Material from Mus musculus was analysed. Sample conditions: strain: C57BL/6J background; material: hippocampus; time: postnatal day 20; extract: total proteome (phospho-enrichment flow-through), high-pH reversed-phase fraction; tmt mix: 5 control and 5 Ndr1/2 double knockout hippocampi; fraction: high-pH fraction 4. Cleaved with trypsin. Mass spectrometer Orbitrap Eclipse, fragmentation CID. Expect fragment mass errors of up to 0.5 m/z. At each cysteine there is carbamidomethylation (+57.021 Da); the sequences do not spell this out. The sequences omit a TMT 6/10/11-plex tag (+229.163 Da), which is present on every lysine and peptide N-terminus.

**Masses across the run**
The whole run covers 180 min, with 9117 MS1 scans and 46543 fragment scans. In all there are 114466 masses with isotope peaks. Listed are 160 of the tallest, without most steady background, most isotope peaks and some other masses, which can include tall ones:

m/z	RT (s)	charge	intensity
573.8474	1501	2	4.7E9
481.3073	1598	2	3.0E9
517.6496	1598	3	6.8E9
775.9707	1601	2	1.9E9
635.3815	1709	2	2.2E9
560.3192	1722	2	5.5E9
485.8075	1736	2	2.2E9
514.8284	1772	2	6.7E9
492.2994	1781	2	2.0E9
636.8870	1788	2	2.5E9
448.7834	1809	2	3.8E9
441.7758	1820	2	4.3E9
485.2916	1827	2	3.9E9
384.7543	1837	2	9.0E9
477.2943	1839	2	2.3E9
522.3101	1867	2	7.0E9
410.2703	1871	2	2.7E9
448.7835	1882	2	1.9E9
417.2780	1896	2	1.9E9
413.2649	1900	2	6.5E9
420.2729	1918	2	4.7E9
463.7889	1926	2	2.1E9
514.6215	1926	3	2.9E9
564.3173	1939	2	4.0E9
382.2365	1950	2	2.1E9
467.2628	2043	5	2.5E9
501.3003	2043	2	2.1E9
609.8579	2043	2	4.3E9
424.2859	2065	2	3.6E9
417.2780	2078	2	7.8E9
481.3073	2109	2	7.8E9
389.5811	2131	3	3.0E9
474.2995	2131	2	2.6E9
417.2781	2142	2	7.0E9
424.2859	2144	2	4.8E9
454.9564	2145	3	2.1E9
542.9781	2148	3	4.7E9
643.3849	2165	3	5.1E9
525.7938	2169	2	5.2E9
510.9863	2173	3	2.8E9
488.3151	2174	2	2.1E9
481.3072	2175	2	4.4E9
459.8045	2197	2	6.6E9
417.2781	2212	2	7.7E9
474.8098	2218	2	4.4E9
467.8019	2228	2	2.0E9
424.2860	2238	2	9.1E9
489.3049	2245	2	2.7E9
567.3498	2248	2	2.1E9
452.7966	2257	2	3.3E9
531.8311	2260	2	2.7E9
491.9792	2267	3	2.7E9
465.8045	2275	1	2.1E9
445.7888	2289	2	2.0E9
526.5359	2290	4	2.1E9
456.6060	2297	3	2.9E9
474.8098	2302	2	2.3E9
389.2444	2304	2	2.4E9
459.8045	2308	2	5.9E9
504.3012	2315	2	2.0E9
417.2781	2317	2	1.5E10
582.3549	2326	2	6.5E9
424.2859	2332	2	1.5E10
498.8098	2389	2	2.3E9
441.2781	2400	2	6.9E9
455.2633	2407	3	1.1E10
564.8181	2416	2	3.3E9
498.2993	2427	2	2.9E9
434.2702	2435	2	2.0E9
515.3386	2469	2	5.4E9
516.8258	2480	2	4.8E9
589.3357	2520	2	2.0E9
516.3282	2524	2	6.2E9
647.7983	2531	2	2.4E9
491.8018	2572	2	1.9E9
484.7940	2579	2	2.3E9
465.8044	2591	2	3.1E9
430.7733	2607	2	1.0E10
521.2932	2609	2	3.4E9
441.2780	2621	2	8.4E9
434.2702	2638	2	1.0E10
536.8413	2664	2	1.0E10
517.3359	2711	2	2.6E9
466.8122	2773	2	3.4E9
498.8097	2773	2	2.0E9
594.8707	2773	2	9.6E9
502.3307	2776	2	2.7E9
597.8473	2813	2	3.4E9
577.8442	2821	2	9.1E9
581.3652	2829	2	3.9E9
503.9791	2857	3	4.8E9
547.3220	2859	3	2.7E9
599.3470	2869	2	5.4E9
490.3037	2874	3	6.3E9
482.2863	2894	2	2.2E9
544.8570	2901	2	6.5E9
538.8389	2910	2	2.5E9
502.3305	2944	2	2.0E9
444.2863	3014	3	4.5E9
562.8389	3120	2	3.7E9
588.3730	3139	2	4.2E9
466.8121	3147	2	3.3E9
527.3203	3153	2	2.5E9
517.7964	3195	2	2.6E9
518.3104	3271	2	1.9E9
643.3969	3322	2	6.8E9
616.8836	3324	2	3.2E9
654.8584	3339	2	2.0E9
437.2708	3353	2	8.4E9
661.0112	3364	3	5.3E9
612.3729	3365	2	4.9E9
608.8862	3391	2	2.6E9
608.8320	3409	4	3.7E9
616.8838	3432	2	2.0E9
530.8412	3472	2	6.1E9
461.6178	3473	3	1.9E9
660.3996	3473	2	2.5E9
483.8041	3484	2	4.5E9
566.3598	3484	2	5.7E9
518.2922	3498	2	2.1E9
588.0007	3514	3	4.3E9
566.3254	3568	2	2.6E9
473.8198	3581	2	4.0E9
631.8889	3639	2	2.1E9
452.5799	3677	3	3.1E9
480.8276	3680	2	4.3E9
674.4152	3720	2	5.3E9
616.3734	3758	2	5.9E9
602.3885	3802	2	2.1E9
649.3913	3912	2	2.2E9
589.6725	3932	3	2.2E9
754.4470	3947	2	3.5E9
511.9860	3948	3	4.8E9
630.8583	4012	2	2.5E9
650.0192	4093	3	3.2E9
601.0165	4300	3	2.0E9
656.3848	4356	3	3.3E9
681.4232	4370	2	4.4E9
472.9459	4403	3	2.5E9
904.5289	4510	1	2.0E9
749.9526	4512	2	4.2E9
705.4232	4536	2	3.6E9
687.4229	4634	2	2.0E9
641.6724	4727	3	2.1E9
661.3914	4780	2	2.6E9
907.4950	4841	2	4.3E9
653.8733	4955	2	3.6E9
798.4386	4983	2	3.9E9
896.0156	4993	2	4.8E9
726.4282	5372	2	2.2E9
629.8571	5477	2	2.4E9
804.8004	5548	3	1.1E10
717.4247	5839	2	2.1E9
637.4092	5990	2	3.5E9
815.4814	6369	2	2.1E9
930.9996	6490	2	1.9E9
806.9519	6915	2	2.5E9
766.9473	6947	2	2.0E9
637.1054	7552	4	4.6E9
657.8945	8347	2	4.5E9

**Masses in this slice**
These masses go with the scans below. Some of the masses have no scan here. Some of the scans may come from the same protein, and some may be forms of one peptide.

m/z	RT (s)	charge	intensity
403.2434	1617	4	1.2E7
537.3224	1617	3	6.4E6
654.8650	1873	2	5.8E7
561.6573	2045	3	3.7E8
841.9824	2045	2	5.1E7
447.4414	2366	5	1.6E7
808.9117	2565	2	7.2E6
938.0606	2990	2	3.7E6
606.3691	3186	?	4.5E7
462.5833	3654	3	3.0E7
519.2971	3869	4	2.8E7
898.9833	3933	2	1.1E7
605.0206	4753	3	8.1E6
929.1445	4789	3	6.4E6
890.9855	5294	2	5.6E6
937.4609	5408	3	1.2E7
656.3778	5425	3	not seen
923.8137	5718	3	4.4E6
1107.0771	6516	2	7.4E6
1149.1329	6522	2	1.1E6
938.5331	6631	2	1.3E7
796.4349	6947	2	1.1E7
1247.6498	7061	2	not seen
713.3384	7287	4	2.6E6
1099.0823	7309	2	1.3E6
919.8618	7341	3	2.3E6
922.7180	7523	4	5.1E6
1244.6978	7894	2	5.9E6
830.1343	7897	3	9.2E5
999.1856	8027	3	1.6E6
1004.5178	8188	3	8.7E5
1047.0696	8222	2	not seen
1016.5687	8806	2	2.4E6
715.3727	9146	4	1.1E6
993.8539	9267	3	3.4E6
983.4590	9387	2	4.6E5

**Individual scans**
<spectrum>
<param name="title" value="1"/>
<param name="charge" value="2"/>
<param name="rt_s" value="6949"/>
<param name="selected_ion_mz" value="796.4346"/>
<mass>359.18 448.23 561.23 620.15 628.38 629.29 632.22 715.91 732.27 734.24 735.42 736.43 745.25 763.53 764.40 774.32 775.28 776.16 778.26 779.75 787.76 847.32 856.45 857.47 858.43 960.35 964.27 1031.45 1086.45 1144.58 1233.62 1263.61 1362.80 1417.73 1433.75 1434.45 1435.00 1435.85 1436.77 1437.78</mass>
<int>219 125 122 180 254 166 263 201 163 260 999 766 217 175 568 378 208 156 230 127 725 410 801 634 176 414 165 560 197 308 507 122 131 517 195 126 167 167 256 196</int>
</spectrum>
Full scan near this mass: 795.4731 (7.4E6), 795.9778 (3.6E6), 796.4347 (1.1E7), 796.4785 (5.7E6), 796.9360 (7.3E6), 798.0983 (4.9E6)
Peptide: EFNNLLALGTDR [firm, 99%]
Source protein: a variant or close relative of Liprin-alpha-2 (Ppfia2, Q8BSS9)
Peaks accounted for: b1 (359.18), y4 (448.23), y5 (561.23), b3 (620.15), y6 (632.22), b4 (734.24), y7 (745.25), precursor-H2O²⁺ (787.76), b5 (847.32), y8 (858.43), b6 (960.35), b7 (1031.45), y10 (1086.45), b8 (1144.58), y11 (1233.62), b11 (1417.73)

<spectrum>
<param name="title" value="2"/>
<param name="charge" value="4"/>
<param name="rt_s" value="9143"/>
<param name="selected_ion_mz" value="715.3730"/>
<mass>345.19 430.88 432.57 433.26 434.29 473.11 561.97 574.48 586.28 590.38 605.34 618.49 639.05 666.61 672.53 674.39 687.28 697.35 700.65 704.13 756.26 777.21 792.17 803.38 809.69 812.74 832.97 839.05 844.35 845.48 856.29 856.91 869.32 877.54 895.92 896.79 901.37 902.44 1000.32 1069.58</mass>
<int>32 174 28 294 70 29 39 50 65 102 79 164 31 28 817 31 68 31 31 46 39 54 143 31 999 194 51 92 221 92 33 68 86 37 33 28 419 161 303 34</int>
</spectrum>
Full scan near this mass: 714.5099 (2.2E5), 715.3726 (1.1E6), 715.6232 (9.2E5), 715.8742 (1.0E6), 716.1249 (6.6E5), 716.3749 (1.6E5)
Peptide: DQLEEFREAFELFDRVGDGK [firm, 99%]
Source protein: Myosin light chain 6B (Myl6b, Q8CI43)
Peaks accounted for: b1 (345.19), y6²⁺ (430.88), y2 (433.26), y2 iso1 (434.29), b2 (473.11), b3 (586.28), y4 (605.34), y9²⁺ (618.49), y15³⁺ (672.53), b4-H2O (697.35), y11²⁺ (756.26), y12²⁺ (792.17), b18³⁺ (809.69), b11²⁺ (812.74), y19³⁺ (839.05), b5 (844.35), b5 iso1 (845.48), y13²⁺ (856.91), b12²⁺ (869.32), b14²⁺ (1000.32)

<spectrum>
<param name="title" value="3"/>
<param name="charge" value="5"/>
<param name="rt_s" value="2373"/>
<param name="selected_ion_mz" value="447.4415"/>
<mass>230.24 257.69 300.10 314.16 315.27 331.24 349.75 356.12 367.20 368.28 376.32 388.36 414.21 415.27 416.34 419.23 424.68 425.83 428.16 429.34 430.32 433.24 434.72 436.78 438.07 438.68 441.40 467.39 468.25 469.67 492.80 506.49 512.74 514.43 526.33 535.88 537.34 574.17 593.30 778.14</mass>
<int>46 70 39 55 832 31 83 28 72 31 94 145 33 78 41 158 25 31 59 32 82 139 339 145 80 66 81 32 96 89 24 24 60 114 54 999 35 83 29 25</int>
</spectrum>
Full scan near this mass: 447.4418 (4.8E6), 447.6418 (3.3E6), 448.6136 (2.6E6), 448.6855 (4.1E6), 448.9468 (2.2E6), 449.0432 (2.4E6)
Peptide: HM[Oxidation]LAEEDFTREPRK [firm, 98%]
Source protein: Disks large homolog 3 (Dlg3, P70175)
Peaks accounted for: y3²⁺ (315.27), b4²⁺ (349.75), b1 (367.20), y1 (376.32), y7³⁺ (388.36), y9³⁺ or b6-H2O²⁺ (469.67), b2 or y2-H2O (514.43), b11³⁺ (535.88), y12³⁺ (574.17)

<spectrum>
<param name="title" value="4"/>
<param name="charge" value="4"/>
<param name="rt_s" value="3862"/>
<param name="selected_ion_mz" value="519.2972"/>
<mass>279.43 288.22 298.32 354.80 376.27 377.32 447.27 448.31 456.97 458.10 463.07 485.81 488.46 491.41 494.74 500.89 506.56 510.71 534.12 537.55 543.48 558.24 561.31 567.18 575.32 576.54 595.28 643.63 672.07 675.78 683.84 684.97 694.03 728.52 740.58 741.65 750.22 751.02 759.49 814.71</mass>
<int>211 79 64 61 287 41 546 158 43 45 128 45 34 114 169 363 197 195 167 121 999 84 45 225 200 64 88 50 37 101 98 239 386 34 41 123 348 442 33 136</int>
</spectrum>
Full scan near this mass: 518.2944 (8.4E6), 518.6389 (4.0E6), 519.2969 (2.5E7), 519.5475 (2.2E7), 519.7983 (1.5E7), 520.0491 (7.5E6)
Peptide: IDHIYREETLQAK [firm, 99%]
Source protein: Nitric oxide synthase 1 (Nos1, Q9Z0J4)
Peaks accounted for: y3²⁺ (288.22), b3²⁺ (298.32), b4²⁺ (354.80), y1 (376.27), y1 iso1 (377.32), y2 (447.27), y2 iso1 (448.31), b2 (458.10), b9³⁺ (463.07), b10³⁺ (500.89), b11³⁺ (543.48), y3-NH3 (558.24), b12³⁺ or a3 (567.18), y3 (575.32), b3 (595.28), b8²⁺ (643.63), y9²⁺ (683.84), b9-H2O²⁺ (684.97), b9²⁺ (694.03), y10²⁺ (740.58), b10-H2O²⁺ (741.65), b10²⁺ (750.22), b11²⁺ (814.71)

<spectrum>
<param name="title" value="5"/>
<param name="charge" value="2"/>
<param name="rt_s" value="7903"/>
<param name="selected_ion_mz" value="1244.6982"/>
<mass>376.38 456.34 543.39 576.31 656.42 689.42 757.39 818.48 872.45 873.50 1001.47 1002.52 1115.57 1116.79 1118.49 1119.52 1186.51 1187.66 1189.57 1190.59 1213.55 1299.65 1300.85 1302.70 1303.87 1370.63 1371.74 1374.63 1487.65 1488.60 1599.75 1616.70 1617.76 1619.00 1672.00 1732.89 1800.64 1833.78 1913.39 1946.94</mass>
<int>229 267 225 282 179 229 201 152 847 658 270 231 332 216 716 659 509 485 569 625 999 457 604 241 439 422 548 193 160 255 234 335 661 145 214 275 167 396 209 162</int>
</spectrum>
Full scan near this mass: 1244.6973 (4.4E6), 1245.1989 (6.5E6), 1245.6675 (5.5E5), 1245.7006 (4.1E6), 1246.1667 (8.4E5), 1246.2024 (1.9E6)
Peptide: LISLTDENALAGNEELTVK [firm, 99%]
Source protein: Endoplasmin (Hsp90b1, P08113)
Peaks accounted for: y1 (376.38), b2 (456.34), b3 (543.39), y3 (576.31), b4 (656.42), y4 (689.42), b5 (757.39), y5 (818.48), b6 (872.45), b7 (1001.47), b8 (1115.57), y8 (1118.49), b9 (1186.51), y9 (1189.57), b10 (1299.65), y10 (1302.70), b11 (1370.63), y12 (1487.65), y13-NH3 (1599.75), y13 (1616.70)

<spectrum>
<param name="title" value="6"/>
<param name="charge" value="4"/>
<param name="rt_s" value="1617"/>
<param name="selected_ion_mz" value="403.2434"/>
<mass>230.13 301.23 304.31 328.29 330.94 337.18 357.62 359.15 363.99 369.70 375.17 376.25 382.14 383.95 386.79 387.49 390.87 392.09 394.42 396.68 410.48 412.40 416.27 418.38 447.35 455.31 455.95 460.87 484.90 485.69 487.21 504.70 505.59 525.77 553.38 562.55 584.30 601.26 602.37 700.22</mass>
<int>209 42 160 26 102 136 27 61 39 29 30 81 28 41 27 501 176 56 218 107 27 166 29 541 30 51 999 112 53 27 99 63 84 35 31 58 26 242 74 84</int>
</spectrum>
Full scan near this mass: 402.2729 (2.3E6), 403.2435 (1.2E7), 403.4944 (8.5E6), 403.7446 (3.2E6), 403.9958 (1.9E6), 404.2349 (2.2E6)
Peptide: EQNVHIQRK [firm, 99%]
Source protein: Liprin-alpha-2 (Ppfia2, Q8BSS9)
Peaks accounted for: y5³⁺ (304.31), y3²⁺ (330.94), y6³⁺ (337.18), y1 (376.25), y4²⁺ (387.49), y5²⁺ (455.95), b2 (487.21), y6²⁺ (505.59), y7²⁺ (562.55), b3-NH3 (584.30), b3 (601.26), b3 iso1 (602.37), b4 (700.22)

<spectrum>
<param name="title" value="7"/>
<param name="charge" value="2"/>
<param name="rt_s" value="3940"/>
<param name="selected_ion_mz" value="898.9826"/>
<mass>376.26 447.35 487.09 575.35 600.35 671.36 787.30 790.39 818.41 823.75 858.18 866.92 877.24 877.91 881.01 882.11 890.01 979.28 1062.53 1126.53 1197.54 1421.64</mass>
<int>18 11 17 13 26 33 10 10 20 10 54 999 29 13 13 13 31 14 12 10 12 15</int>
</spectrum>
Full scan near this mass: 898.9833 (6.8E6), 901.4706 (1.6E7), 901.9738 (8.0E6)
Peptide: EQLAFQM[Oxidation]EQAK [good, 90%]
Source protein: Huntingtin-interacting protein 1-related protein (Hip1r, Q9JKY5)
Peaks accounted for: y1 (376.26), y2 (447.35), y3 (575.35), b3 (600.35), b4 (671.36), b5 (818.41), precursor-H2O²⁺ (890.01)

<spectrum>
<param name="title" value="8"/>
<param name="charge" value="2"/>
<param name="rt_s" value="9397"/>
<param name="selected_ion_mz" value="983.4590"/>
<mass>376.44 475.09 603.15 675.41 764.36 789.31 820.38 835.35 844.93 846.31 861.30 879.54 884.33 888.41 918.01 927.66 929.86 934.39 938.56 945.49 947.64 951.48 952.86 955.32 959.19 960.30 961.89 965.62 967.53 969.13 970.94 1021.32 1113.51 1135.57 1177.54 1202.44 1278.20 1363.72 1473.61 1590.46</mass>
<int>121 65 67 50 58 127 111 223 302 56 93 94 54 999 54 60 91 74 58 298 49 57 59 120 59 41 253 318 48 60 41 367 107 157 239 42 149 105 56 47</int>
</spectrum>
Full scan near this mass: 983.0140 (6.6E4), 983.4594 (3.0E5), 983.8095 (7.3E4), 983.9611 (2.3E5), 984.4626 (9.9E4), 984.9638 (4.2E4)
Peptide: DGTCTLQDCM[Oxidation]YK [tentative, 55%]
Source protein: RNA polymerase II elongation factor ELL (Ell, O08856), if the peptide is right
Peaks accounted for: y1 (376.44), a3 (475.09), b5 (764.36), y4 (846.31), y7 (1202.44), b11 (1590.46)

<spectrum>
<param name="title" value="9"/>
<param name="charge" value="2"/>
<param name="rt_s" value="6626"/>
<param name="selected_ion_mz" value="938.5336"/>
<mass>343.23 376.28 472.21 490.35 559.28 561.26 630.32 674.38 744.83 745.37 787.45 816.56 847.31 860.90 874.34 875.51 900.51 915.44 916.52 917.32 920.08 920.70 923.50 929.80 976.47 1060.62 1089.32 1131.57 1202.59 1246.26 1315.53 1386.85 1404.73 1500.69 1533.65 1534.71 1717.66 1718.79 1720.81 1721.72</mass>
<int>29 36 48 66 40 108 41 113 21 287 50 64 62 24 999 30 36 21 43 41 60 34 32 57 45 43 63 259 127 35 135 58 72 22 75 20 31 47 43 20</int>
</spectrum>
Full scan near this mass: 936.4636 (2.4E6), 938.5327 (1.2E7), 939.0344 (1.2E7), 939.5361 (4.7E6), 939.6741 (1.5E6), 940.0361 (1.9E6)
Peptide: IESADACLILANK [firm, 99%]
Source protein: Calcium-activated potassium channel subunit alpha-1 (Kcnma1, Q08460)
Peaks accounted for: b1 (343.23), y1 (376.28), b2 (472.21), y2 (490.35), b3 (559.28), y3 (561.26), b4 (630.32), y4 (674.38), b5 (745.37), y5 (787.45), b6 (816.56), y6 (900.51), b7 (976.47), y7 (1060.62), y8 (1131.57), b9 (1202.59), b10 (1315.53), y11 (1404.73), b12 (1500.69), y12 (1533.65), y12 iso1 (1534.71)

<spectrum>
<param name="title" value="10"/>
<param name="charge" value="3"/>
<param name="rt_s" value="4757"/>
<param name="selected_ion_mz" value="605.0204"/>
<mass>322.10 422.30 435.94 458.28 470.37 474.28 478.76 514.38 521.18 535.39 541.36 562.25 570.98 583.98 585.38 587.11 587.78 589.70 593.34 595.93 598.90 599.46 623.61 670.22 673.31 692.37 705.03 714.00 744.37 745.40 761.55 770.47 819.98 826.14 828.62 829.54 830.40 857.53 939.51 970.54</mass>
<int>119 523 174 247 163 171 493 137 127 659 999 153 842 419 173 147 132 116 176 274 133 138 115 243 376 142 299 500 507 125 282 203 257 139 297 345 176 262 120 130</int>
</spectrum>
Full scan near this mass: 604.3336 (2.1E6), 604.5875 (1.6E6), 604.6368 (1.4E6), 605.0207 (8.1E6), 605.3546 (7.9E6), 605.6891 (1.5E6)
Peptide: QREAELLAAQSLVR [firm, 99%]
Source protein: Huntingtin-interacting protein 1-related protein (Hip1r, Q9JKY5)
Peaks accounted for: b3²⁺ (322.10), b5²⁺ (422.30), y4 (474.28), b6²⁺ (478.76), b2 (514.38), b7²⁺ (535.39), b8²⁺ (570.98), b10²⁺ (670.22), y6 (673.31), b11-H2O²⁺ (705.03), b11²⁺ (714.00), y7 (744.37), y7 iso1 (745.40), b12-H2O²⁺ (761.55), b12²⁺ (770.47), b13²⁺ (819.98), y8 (857.53), y9 (970.54)

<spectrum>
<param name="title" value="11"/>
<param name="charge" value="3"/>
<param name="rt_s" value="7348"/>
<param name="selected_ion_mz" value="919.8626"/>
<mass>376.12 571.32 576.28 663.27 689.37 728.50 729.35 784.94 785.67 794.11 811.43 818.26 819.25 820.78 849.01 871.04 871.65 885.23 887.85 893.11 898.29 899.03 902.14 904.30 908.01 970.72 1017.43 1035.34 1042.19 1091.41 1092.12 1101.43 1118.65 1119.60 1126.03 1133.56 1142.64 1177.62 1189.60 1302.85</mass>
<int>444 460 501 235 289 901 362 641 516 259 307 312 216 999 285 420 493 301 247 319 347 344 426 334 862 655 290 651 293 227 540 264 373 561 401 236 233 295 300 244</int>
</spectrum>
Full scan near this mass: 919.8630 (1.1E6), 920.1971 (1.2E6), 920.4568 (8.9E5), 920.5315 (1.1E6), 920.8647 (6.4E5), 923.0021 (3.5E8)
Compared with scan 5, this peptide measures about 269.18 Da heavier. Shared peaks include scan 5's y1, y3, y4, y5, y8, y9 and y10.
Peptide: IRLISLTDENALAGNEELTVK [firm, 99%]
Source protein: Endoplasmin (Hsp90b1, P08113)
Peaks accounted for: y1 (376.12), b8²⁺ (571.32), y3 (576.28), y4 (689.37), b11²⁺ (728.50), b12²⁺ (784.94), y5 (818.26), b13²⁺ (820.78), b14²⁺ (849.01), b16²⁺ (970.72), y17²⁺ (1017.43), b17²⁺ (1035.34), b18²⁺ (1091.41), y8-NH3 (1101.43), y8 (1118.65), b19-NH3²⁺ or b19-H2O²⁺ (1133.56), y9 (1189.60), y10 (1302.85)

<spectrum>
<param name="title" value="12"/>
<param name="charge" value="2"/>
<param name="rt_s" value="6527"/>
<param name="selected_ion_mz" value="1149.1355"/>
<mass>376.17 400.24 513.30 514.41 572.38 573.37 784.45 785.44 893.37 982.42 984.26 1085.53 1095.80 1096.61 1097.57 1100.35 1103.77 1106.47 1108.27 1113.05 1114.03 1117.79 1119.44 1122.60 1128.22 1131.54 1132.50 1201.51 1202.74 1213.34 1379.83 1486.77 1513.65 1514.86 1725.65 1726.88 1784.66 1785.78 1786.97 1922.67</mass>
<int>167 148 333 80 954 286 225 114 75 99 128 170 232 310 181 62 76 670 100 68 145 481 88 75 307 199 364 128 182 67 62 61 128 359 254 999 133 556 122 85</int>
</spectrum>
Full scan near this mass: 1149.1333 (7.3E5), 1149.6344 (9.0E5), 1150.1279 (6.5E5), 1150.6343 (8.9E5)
Peptide: VAIPNSAVDCSGLPDPVK [good, 90%]
Source protein: Endosome/lysosome-associated apoptosis and autophagy regulator family member 2 (Elapor2, Q3UZV7)
Peaks accounted for: y1 (376.17), b2 (400.24), b3 (513.30), b3 iso1 (514.41), y3 (572.38), y3 iso1 (573.37), y5 (784.45), y5 iso1 (785.44), y15²⁺ (893.37), b9 (1096.61), b9 iso1 (1097.57), y9 (1201.51), y12 (1486.77), b13 (1513.65), b15 (1725.65), y15 (1784.66)

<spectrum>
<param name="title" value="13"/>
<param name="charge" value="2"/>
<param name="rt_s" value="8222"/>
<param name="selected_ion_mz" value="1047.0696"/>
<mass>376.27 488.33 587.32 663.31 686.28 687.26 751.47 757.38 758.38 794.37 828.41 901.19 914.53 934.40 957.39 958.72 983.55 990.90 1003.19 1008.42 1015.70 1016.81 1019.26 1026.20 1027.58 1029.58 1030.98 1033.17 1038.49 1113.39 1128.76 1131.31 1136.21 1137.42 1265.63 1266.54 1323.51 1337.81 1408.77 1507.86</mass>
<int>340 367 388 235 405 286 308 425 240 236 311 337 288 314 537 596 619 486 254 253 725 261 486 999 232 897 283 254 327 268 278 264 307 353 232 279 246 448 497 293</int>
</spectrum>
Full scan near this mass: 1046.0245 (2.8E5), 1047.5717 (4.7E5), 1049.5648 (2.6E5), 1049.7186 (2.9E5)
Peptide: EEVVAAEVGWMTSVK [firm, 99%]
Source protein: Calcium-activated potassium channel subunit alpha-1 (Kcnma1, Q08460)
Peaks accounted for: y1 (376.27), b2 (488.33), b3 (587.32), y4 (663.31), b4 (686.28), b5 (757.38), b5 iso1 (758.38), y5 (794.37), b6 (828.41), b7 (957.39), b9 (1113.39), y9 (1265.63)

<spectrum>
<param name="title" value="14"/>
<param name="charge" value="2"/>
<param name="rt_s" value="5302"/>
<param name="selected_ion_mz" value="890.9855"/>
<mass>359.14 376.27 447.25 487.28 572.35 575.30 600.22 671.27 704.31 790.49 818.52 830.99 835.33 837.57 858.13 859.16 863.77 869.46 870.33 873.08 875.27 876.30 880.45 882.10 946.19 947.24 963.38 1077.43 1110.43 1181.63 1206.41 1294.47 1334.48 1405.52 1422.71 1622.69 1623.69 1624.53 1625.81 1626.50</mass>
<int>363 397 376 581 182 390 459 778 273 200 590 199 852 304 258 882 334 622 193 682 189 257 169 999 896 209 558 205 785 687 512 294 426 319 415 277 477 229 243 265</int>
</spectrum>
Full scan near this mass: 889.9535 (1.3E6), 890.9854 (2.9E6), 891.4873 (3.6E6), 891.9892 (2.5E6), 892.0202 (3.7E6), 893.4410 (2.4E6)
Relative to scan 7, this peptide measures about 15.99 Da lighter. Recurring here: scan 7's b3, b4, b5, y1, y2 and y3.
Peptide: EQLAFQMEQAK [firm, 99%]
Source protein: Huntingtin-interacting protein 1-related protein (Hip1r, Q9JKY5)
Peaks accounted for: b1 (359.14), y1 (376.27), y2 (447.25), b2 (487.28), a3 (572.35), y3 (575.30), b3 (600.22), b4 (671.27), y4 (704.31), a5 (790.49), b5 (818.52), y5 (835.33), precursor-H2O²⁺ (882.10), y6 (963.38), b7 (1077.43), y7 (1110.43), y8 (1181.63), b8 (1206.41), y9 (1294.47), b9 (1334.48), b10 (1405.52), y10 (1422.71)

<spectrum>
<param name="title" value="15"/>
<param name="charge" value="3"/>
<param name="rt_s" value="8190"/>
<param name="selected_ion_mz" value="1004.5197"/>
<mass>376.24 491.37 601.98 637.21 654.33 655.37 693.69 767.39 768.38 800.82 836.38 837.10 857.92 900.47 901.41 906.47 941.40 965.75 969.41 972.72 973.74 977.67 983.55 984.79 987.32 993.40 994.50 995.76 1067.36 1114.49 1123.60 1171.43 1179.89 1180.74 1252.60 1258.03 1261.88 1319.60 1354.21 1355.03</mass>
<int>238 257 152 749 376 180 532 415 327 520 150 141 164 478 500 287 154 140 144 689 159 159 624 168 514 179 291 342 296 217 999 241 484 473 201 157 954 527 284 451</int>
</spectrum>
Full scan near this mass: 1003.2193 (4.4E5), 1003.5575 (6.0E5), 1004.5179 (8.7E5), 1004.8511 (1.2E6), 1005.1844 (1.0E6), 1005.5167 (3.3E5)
Peptide: VHTVEDYQAIVDAEW[Dioxidation]NILYDK [good, 85%]
Source protein: T-complex protein 1 subunit eta (Cct7, P80313)
Peaks accounted for: y1 (376.24), y2 (491.37), y3 (654.33), y3 iso1 (655.37), b10²⁺ (693.69), y4 (767.39), b12²⁺ (800.82), b13²⁺ (836.38), b14²⁺ (900.47), y13²⁺ (906.47), y6 (994.50), b17-NH3²⁺ or b17-H2O²⁺ (1114.49), b18²⁺ (1179.89), b19-NH3²⁺ or b19-H2O²⁺ (1252.60)

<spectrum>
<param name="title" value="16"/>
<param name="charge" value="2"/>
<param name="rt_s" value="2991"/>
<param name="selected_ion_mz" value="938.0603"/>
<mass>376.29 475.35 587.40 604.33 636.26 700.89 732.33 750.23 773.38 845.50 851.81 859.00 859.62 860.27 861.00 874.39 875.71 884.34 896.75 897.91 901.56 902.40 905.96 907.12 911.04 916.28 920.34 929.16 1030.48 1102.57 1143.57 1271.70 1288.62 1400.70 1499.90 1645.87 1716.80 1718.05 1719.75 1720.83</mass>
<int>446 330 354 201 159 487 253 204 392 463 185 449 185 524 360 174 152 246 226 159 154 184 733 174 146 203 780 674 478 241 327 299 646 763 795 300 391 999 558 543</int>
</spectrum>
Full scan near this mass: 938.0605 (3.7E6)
Peptide: KGEQELQEVK [firm, 99%]
Source protein: Neutral amino acid transporter A (Slc1a4, O35874)
Peaks accounted for: y1 (376.29), y2 (475.35), b1 (587.40), y3 (604.33), b8²⁺ (700.89), y4 (732.33), b9²⁺ (750.23), b3 (773.38), y5 (845.50), b4-NH3 (884.34), b4 (901.56), precursor-H2O²⁺ (929.16), b5 (1030.48), y7 (1102.57), b6 (1143.57), b7 (1271.70), y9 (1288.62), b8 (1400.70), b9 (1499.90)

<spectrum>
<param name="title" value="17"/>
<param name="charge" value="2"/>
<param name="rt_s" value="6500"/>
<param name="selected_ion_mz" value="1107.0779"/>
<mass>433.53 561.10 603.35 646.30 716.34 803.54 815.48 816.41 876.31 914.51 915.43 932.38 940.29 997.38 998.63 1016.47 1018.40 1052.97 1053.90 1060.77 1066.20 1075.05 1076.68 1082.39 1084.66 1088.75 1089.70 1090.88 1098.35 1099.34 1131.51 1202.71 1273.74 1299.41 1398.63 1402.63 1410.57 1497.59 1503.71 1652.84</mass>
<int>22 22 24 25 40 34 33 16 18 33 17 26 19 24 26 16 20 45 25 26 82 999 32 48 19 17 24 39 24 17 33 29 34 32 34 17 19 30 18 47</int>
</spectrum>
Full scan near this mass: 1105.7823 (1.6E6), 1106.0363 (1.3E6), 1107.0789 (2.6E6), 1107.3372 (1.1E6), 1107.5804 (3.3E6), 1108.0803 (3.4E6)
Peptide: GFM[Oxidation]ETEAAAQESLGLGK [firm, 99%]
Source protein: Liprin-alpha-2 (Ppfia2, Q8BSS9)
Peaks accounted for: y4 (603.35), y5 (716.34), y6 (803.54), y7-H2O (914.51), y7 (932.38), b6 (940.29), b8 (1082.39), y9 (1131.51), y10 (1202.71), y11 (1273.74), b11 (1410.57), b12 (1497.59)

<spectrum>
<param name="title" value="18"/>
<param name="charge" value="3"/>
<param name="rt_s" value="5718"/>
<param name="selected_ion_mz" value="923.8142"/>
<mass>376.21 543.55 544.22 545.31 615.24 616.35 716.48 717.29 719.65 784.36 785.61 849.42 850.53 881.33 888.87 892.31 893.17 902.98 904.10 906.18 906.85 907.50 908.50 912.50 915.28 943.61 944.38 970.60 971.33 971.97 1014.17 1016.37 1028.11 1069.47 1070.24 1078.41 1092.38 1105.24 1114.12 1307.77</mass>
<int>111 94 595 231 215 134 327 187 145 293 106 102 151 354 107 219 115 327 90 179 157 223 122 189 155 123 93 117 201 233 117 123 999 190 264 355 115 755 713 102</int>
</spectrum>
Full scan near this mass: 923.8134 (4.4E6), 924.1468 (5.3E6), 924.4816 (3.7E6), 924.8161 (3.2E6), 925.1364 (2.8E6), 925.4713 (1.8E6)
Peptide: TPSGNVWVTHEEMENLTAPAK [firm, 99%]
Source protein: Liprin-alpha-2 (Ppfia2, Q8BSS9)
Peaks accounted for: y1 (376.21), y3 (544.22), y3 iso1 (545.31), y4 (615.24), y5 (716.48), y5 iso1 (717.29), b11²⁺ (719.65), b12²⁺ (784.36), b13²⁺ (849.42), y13²⁺ (850.53), y7 (943.61), b7 (971.33), b17²⁺ (1078.41)

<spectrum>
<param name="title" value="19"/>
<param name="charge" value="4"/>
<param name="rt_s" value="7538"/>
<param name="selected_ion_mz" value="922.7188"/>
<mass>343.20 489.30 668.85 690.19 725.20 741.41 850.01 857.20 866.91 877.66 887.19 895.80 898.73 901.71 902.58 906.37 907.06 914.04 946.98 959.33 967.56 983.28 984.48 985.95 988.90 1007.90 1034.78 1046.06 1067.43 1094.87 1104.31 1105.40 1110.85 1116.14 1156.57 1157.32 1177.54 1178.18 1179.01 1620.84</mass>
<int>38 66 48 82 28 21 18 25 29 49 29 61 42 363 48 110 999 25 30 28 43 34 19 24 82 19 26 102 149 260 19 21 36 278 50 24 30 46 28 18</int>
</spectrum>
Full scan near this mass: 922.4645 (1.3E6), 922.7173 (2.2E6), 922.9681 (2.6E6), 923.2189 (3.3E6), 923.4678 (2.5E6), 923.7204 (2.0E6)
Peptide: LPIGDVATQYFADRDM[Oxidation]FCAGRVPEEDLK [good, 90%]
Source protein: T-complex protein 1 subunit eta (Cct7, P80313)
Peaks accounted for: b1 (343.20), y2 (489.30), y15³⁺ (690.19), b5 (725.20), y6 (959.33), b24³⁺ (985.95), y23³⁺ (988.90), y15²⁺ (1034.78), y25³⁺ (1046.06), b26³⁺ (1067.43), y27³⁺ (1116.14), b13 (1620.84)

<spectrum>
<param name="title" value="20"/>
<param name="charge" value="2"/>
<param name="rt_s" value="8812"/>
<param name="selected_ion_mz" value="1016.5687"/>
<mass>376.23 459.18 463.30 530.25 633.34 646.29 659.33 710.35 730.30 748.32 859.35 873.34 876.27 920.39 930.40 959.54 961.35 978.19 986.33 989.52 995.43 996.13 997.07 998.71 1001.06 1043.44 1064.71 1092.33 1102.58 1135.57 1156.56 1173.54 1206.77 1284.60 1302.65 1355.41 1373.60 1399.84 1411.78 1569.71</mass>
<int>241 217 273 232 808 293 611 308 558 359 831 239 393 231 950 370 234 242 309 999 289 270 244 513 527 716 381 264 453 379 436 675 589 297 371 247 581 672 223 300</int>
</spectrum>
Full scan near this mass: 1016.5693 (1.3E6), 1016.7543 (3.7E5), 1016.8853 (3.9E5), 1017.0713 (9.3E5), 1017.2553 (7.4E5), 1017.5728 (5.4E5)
Peptide: SAAAEAEAILQDAVSK [firm, 99%]
Source protein: Huntingtin-interacting protein 1-related protein (Hip1r, Q9JKY5)
Peaks accounted for: y1 (376.23), b3 (459.18), y2 (463.30), b4 (530.25), y4 (633.34), b5 (659.33), b6 (730.30), y5 (748.32), b7 (859.35), y6 (876.27), b8 (930.40), y7 (989.52), b9 (1043.44), y8 (1102.58), b10 (1156.56), y9 (1173.54), b11 (1284.60), y10 (1302.65), y11 (1373.60), b14 (1569.71)

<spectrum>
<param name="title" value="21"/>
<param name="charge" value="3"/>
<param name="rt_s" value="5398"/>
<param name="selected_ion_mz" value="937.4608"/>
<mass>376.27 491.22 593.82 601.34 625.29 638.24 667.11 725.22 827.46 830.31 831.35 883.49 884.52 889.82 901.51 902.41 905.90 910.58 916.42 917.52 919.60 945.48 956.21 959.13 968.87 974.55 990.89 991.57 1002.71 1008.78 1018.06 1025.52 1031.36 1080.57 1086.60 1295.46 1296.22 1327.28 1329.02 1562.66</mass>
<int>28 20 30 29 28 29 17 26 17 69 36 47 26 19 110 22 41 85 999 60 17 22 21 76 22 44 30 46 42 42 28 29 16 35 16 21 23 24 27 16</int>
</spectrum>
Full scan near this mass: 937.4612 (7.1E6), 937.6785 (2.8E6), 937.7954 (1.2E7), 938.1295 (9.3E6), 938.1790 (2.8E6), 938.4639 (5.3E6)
Peptide: TGM[Oxidation]IESNRDFPGLSDDYYGAK [good, 90%]
Source protein: Disks large homolog 3 (Dlg3, P70175)
Peaks accounted for: y1 (376.27), b9²⁺ (625.29), y6 (945.48), b16²⁺ (990.89)

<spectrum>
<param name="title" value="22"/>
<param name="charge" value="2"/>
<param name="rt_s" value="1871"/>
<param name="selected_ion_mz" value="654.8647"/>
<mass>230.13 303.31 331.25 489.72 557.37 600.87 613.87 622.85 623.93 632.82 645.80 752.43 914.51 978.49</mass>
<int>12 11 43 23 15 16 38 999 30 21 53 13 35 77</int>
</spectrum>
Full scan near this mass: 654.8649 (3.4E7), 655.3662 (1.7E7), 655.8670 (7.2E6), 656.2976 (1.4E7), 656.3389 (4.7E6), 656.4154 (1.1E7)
Peptide: TPETAM[Oxidation]GK [good, 90%]
Source protein: Neutral amino acid transporter A (Slc1a4, O35874)
Peaks accounted for: a1 (303.31), b1 (331.25), y7²⁺ (489.72), b3 (557.37), precursor-H2O²⁺ (645.80), y5 (752.43), y7 (978.49)

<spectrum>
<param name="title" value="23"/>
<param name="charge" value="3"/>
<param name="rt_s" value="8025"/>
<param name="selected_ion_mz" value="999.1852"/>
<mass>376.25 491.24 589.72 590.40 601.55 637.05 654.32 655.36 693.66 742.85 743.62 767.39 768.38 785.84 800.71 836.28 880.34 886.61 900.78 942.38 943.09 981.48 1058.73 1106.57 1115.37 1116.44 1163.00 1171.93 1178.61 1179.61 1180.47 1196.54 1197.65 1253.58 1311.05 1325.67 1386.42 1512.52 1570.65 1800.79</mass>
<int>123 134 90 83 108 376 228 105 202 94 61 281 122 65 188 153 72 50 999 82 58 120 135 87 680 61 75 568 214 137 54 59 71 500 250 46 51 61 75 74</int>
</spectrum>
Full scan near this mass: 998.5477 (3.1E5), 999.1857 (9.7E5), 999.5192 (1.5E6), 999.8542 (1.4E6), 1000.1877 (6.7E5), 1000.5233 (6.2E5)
Against scan 15, this peptide measures about 16.00 Da lighter. Recurring here: that scan's b10²⁺, b12²⁺, b13²⁺, b14²⁺, y1, y2, y3 and y4. Shifted by that mass, divided by the ion's charge: that scan's b18²⁺ to 1171.93.
Peptide: VHTVEDYQAIVDAEW[Oxidation]NILYDK [fair, 75%]
Source protein: T-complex protein 1 subunit eta (Cct7, P80313), if the peptide is right
Peaks accounted for: y1 (376.25), y2 (491.24), b8²⁺ (601.55), b9²⁺ (637.05), y3 (654.32), y3 iso1 (655.36), b10²⁺ (693.66), b11²⁺ (742.85), y4 (767.39), y4 iso1 (768.38), b12²⁺ (800.71), b13²⁺ (836.28), y5 (880.34), b14²⁺ (900.78), b16²⁺ (1058.73), b17²⁺ (1115.37), b18²⁺ (1171.93), y7-H2O (1178.61), y7-H2O iso1 (1179.61), y7 (1196.54), b19²⁺ (1253.58), b20²⁺ (1311.05), y8 (1325.67)

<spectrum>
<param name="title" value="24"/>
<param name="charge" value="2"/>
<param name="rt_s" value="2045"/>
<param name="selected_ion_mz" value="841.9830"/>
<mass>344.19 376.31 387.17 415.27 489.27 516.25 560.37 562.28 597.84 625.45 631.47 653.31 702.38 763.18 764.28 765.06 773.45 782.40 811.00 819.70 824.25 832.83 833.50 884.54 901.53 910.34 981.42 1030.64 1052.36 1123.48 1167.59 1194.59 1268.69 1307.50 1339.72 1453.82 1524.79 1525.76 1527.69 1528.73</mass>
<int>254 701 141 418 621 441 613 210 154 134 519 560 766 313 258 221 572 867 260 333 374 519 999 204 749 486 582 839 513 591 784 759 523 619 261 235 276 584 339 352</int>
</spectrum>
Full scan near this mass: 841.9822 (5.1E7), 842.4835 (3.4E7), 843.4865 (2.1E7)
Peptide: NATHEQAAAALK [firm, 99%]
Source protein: Disks large homolog 3 (Dlg3, P70175)
Peaks accounted for: b1 (344.19), y1 (376.31), a2 (387.17), b2 (415.27), y2 (489.27), b3 (516.25), y3 (560.37), b9²⁺ (562.28), b10²⁺ (597.84), a4 (625.45), y4 (631.47), b4 (653.31), y5 (702.38), y6 (773.45), b5 (782.40), precursor-H2O²⁺ (832.83), y7-NH3 (884.54), y7 (901.53), b6 (910.34), b7 (981.42), y8 (1030.64), b8 (1052.36), b9 (1123.48), y9 (1167.59), b10 (1194.59), y10 (1268.69), b11 (1307.50), y11 (1339.72)

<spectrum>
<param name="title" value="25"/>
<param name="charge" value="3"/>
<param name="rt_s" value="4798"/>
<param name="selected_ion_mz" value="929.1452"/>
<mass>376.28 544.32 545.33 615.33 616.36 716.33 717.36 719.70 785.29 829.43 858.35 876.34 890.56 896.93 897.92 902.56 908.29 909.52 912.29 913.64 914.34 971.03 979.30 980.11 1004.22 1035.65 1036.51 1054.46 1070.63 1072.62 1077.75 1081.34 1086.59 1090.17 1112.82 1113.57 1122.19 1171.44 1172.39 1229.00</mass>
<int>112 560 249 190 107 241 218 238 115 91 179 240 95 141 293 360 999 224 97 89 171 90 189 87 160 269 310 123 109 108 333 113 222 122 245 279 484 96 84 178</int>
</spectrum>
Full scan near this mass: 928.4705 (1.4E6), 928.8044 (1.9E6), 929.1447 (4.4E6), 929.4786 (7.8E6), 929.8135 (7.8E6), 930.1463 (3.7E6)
Relative to scan 18, this peptide measures about 15.99 Da heavier. The peaks in common include scan 18's b11²⁺, y1, y3, y4 and y5. Moved by the same mass, divided by the ion's charge: that scan's y13²⁺ to 858.35.
Peptide: TPSGNVWVTHEEM[Oxidation]ENLTAPAK [firm, 99%]
Source protein: Liprin-alpha-2 (Ppfia2, Q8BSS9)
Peaks accounted for: y1 (376.28), y3 (544.32), y3 iso1 (545.33), y4 (615.33), y5 (716.33), b11²⁺ (719.70), b6 (785.29), y6 (829.43), y13²⁺ (858.35), y14²⁺ (908.29), b15²⁺ (979.30), b16²⁺ (1035.65), y8-H2O (1054.46), b8 (1070.63), y8 (1072.62), b9 (1171.44), b9 iso1 (1172.39)

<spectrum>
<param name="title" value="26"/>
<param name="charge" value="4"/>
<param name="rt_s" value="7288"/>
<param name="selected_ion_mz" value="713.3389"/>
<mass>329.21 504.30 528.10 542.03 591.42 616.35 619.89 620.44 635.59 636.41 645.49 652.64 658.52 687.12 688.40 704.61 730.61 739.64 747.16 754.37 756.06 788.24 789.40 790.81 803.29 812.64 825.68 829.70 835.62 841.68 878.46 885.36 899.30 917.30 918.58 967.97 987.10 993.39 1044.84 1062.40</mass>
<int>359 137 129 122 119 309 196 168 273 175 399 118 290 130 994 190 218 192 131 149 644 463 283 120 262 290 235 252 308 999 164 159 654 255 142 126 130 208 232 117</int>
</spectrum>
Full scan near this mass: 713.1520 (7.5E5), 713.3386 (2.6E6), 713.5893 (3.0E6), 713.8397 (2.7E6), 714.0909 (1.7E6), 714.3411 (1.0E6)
Peptide: CLLFDDSFLHTAFHEGSAEDGPR [firm, 99%]
Source protein: Aspartate beta-hydroxylase domain-containing protein 2 (Asphd2, Q80VP9)
Peaks accounted for: y3 (329.21), y14³⁺ (504.30), y15³⁺ (542.03), b3 (616.35), y17³⁺ (619.89), b14³⁺ (645.49), y18³⁺ (658.52), y13²⁺ (687.12), b15³⁺ (688.40), y14²⁺ (756.06), y8 (788.24), y8 iso1 (789.40), b19³⁺ or y15-H2O²⁺ (803.29), y15²⁺ (812.64), b12²⁺ (825.68), b20³⁺ (841.68), b5 (878.46), b13²⁺ or y9-H2O (899.30), y9 (917.30), b14²⁺ (967.97), y18²⁺ (987.10), b6 (993.39), y19²⁺ (1044.84), b7-H2O (1062.40)

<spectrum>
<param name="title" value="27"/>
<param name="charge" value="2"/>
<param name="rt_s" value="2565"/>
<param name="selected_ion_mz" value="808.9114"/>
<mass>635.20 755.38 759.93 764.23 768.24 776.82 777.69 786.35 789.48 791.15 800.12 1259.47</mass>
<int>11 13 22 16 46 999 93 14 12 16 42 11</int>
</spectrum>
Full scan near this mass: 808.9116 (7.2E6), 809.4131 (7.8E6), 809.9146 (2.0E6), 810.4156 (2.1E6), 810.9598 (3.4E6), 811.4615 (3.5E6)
Peptide: QNYEM[Oxidation]AQMK [tentative, 60%] or QNYEMAQM[Oxidation]K [speculative, 30%]
The fragments leave the site open.
Source protein: Liprin-alpha-2 (Ppfia2, Q8BSS9)
Fragments explained for the leading candidate: b4 (764.23)

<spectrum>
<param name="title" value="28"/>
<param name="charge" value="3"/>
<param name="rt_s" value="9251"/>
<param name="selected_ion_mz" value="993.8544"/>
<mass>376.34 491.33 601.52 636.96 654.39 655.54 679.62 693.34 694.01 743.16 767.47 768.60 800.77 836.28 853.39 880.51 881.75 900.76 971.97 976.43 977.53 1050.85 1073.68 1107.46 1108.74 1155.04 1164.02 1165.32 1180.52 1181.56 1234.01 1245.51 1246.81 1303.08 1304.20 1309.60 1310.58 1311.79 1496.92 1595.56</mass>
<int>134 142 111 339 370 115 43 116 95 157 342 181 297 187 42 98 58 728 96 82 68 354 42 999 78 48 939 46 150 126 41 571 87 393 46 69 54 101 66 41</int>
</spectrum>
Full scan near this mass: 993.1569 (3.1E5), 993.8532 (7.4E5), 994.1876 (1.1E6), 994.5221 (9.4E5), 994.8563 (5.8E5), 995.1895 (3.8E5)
Compared with scan 15, the neutral mass is about 32.00 Da lighter. The peaks in common include scan 15's b10²⁺, b12²⁺, b13²⁺, b14²⁺, y1, y2, y3 and y4. Moved by the same mass, divided by the ion's charge: that scan's b18²⁺ to 1164.02.
Peptide: VHTVEDYQAIVDAEWNILYDK [firm, 99%]
Source protein: T-complex protein 1 subunit eta (Cct7, P80313)
Peaks accounted for: y1 (376.34), y2 (491.33), b8²⁺ (601.52), b9²⁺ (636.96), y3 (654.39), y3 iso1 (655.54), b10²⁺ (693.34), b11²⁺ (743.16), y4 (767.47), y4 iso1 (768.60), b12²⁺ (800.77), b13²⁺ (836.28), y5 (880.51), b14²⁺ (900.76), b16²⁺ (1050.85), b7 (1073.68), b17²⁺ (1107.46), b18²⁺ (1164.02), y7 (1180.52), y7 iso1 (1181.56), b19²⁺ (1245.51), b20²⁺ (1303.08), y8 (1309.60), y8 iso1 (1310.58)

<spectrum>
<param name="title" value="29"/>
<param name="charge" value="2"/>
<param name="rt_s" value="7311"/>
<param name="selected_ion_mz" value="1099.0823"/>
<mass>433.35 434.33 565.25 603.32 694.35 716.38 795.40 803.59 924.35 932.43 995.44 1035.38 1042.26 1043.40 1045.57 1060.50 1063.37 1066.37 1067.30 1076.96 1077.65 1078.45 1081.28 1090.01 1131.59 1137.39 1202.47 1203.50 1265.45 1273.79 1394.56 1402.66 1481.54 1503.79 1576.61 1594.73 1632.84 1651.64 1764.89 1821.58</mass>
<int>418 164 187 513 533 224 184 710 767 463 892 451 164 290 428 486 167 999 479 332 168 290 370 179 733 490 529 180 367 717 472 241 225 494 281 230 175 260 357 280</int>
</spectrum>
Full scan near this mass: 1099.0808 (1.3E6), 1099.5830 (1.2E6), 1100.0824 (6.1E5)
Compared with scan 17, the neutral mass is about 15.99 Da lighter. Recurring here: scan 17's y4, y5, y6, y7, y9, y10 and y11. Moved by the same mass: that scan's b6 to 924.35, b8 to 1066.37, b11 to 1394.56, b12 to 1481.54.
Peptide: GFMETEAAAQESLGLGK [firm, 99%]
Source protein: Liprin-alpha-2 (Ppfia2, Q8BSS9)
Peaks accounted for: y2 (433.35), b3 (565.25), y4 (603.32), b4 (694.35), y5 (716.38), b5 (795.40), y6 (803.59), b6 (924.35), y7 (932.43), b7 (995.44), y8-NH3 (1043.40), y8 (1060.50), b8 (1066.37), b8 iso1 (1067.30), precursor-H2O²⁺ (1090.01), y9 (1131.59), b9 (1137.39), y10 (1202.47), y10 iso1 (1203.50), b10 (1265.45), y11 (1273.79), b11 (1394.56), y12 (1402.66), b12 (1481.54), y13 (1503.79), b13-H2O (1576.61), b13 (1594.73), y14 (1632.84), b14 (1651.64), b15 (1764.89), b16 (1821.58)

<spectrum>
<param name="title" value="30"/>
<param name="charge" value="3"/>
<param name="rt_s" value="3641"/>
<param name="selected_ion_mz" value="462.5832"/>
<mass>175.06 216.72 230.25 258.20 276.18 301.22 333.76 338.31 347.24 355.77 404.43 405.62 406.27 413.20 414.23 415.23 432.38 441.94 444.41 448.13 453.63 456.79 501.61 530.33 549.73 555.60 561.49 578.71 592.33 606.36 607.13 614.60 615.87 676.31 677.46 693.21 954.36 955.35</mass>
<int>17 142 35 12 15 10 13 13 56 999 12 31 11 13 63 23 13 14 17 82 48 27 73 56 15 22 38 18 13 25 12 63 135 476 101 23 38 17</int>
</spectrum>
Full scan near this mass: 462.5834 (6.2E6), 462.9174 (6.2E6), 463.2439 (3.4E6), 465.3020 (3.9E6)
Peptide: ALFDYDRTR [firm, 99%]
Source protein: Disks large homolog 3 (Dlg3, P70175)
Peaks accounted for: y3²⁺ (216.72), y5²⁺ (355.77), precursor-H2O³⁺ (456.79), b7²⁺ (555.60), b3 (561.49), b8²⁺ (606.36), b4 (676.31), b4 iso1 (677.46), y5-NH3 (693.21)

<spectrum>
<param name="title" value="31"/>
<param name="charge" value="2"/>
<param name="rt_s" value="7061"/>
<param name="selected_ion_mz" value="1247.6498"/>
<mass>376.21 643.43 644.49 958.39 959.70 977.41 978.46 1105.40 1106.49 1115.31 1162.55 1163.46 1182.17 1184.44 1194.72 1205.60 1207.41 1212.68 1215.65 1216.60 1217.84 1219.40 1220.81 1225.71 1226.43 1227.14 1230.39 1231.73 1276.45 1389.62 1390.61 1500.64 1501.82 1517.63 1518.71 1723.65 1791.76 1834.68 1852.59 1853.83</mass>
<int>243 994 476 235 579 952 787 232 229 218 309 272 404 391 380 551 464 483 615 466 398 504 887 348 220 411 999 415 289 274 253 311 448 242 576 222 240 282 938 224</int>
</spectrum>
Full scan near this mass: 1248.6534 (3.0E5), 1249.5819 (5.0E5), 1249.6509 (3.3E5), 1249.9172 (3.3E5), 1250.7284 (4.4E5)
Peptide: unassigned

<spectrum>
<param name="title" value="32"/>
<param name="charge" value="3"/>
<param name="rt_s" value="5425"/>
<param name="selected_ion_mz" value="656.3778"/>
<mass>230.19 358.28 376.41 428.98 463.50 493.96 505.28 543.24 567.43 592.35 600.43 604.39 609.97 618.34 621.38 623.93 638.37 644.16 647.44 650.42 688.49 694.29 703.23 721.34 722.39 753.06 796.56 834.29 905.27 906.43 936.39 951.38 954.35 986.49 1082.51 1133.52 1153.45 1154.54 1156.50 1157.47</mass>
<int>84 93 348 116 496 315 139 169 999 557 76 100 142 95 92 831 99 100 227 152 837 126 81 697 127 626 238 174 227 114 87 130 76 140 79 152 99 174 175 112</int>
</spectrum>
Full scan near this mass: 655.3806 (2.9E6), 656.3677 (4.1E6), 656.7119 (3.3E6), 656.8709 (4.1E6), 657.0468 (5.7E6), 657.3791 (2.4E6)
Peptide: LRSESIAFIEESK [firm, 99%]
Source protein: Nitric oxide synthase 1 (Nos1, Q9Z0J4)
Peaks accounted for: b4²⁺ or y1-H2O (358.28), y1 (376.41), y2 (463.50), b7²⁺ (493.96), b8²⁺ (567.43), y3 (592.35), b9²⁺ (623.93), precursor-H2O³⁺ (650.42), b10²⁺ (688.49), y4 (721.34), y4 iso1 (722.39), b11²⁺ (753.06), b12²⁺ (796.56), y5 (834.29), b7 (986.49), b8 (1133.52)

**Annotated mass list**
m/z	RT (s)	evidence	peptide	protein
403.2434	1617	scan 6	EQNVHIQRK	Ppfia2
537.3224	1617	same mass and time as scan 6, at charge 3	EQNVHIQRK	Ppfia2
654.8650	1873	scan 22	TPETAM[Oxidation]GK	Slc1a4
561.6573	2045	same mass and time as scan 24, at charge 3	NATHEQAAAALK	Dlg3
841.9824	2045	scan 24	NATHEQAAAALK	Dlg3
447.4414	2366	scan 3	HM[Oxidation]LAEEDFTREPRK	Dlg3
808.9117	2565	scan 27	QNYEM[Oxidation]AQMK (site uncertain)	Ppfia2
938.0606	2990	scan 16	KGEQELQEVK	Slc1a4
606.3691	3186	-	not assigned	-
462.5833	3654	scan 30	ALFDYDRTR	Dlg3
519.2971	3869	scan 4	IDHIYREETLQAK	Nos1
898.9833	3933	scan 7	EQLAFQM[Oxidation]EQAK	Hip1r
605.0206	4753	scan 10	QREAELLAAQSLVR	Hip1r
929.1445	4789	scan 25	TPSGNVWVTHEEM[Oxidation]ENLTAPAK	Ppfia2
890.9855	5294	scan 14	EQLAFQMEQAK	Hip1r
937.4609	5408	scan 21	TGM[Oxidation]IESNRDFPGLSDDYYGAK	Dlg3
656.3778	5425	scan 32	LRSESIAFIEESK	Nos1
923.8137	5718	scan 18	TPSGNVWVTHEEMENLTAPAK	Ppfia2
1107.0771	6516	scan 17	GFM[Oxidation]ETEAAAQESLGLGK	Ppfia2
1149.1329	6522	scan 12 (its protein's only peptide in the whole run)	VAIPNSAVDCSGLPDPVK	Elapor2 (rests on one peptide)
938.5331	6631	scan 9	IESADACLILANK	Kcnma1
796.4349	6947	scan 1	EFNNLLALGTDR	a variant or close relative of Ppfia2
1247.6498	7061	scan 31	not assigned	-
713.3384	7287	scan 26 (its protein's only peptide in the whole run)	CLLFDDSFLHTAFHEGSAEDGPR	Asphd2 (rests on one peptide)
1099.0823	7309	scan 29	GFMETEAAAQESLGLGK	Ppfia2
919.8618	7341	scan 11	IRLISLTDENALAGNEELTVK	Hsp90b1
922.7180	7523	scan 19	LPIGDVATQYFADRDM[Oxidation]FCAGRVPEEDLK	Cct7
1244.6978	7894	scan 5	LISLTDENALAGNEELTVK	Hsp90b1
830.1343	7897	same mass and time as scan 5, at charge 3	LISLTDENALAGNEELTVK	Hsp90b1
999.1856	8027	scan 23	VHTVEDYQAIVDAEW[Oxidation]NILYDK (uncertain)	Cct7, if the peptide is right
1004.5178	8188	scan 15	VHTVEDYQAIVDAEW[Dioxidation]NILYDK	Cct7
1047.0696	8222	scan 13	EEVVAAEVGWMTSVK	Kcnma1
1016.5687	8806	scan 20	SAAAEAEAILQDAVSK	Hip1r
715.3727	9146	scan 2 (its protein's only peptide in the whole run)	DQLEEFREAFELFDRVGDGK	Myl6b (rests on one peptide)
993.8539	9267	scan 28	VHTVEDYQAIVDAEWNILYDK	Cct7
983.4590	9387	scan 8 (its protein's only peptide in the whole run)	DGTCTLQDCM[Oxidation]YK (uncertain)	Ell, if the peptide is right (rests on one peptide)

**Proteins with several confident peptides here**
- Scans 1, 6, 17, 18, 25, 27 and 29: 5 peptides of Liprin-alpha-2 (Ppfia2, Q8BSS9) or of its close relatives.
- Scans 3, 21, 24 and 30: 4 peptides of Disks large homolog 3 (Dlg3, P70175). These scans cover residues 391-404, 460-471, 526-534 and 602-622 of its 849 residues.
- Scans 4 and 32: 2 peptides of Nitric oxide synthase 1 (Nos1, Q9Z0J4). These scans cover residues 1288-1300 and 1408-1420 of its 1429 residues.
- Scans 5 and 11: 2 peptides of Endoplasmin (Hsp90b1, P08113). These scans cover residues 115-135 of its 802 residues.
- Scans 7, 10, 14 and 20: 3 peptides of Huntingtin-interacting protein 1-related protein (Hip1r, Q9JKY5). These scans cover residues 490-500, 565-578 and 626-641 of its 1068 residues.
- Scans 9 and 13: 2 peptides of Calcium-activated potassium channel subunit alpha-1 (Kcnma1, Q08460). These scans cover residues 149-163 and 481-493 of its 1209 residues.
- Scans 15, 19 and 28: 2 peptides of T-complex protein 1 subunit eta (Cct7, P80313). These scans cover residues 257-277 and 293-320 of its 544 residues. Scan 23 may belong here too.
- Scans 16 and 22: 2 peptides of Neutral amino acid transporter A (Slc1a4, O35874). These scans cover residues 24-31 and 484-493 of its 532 residues.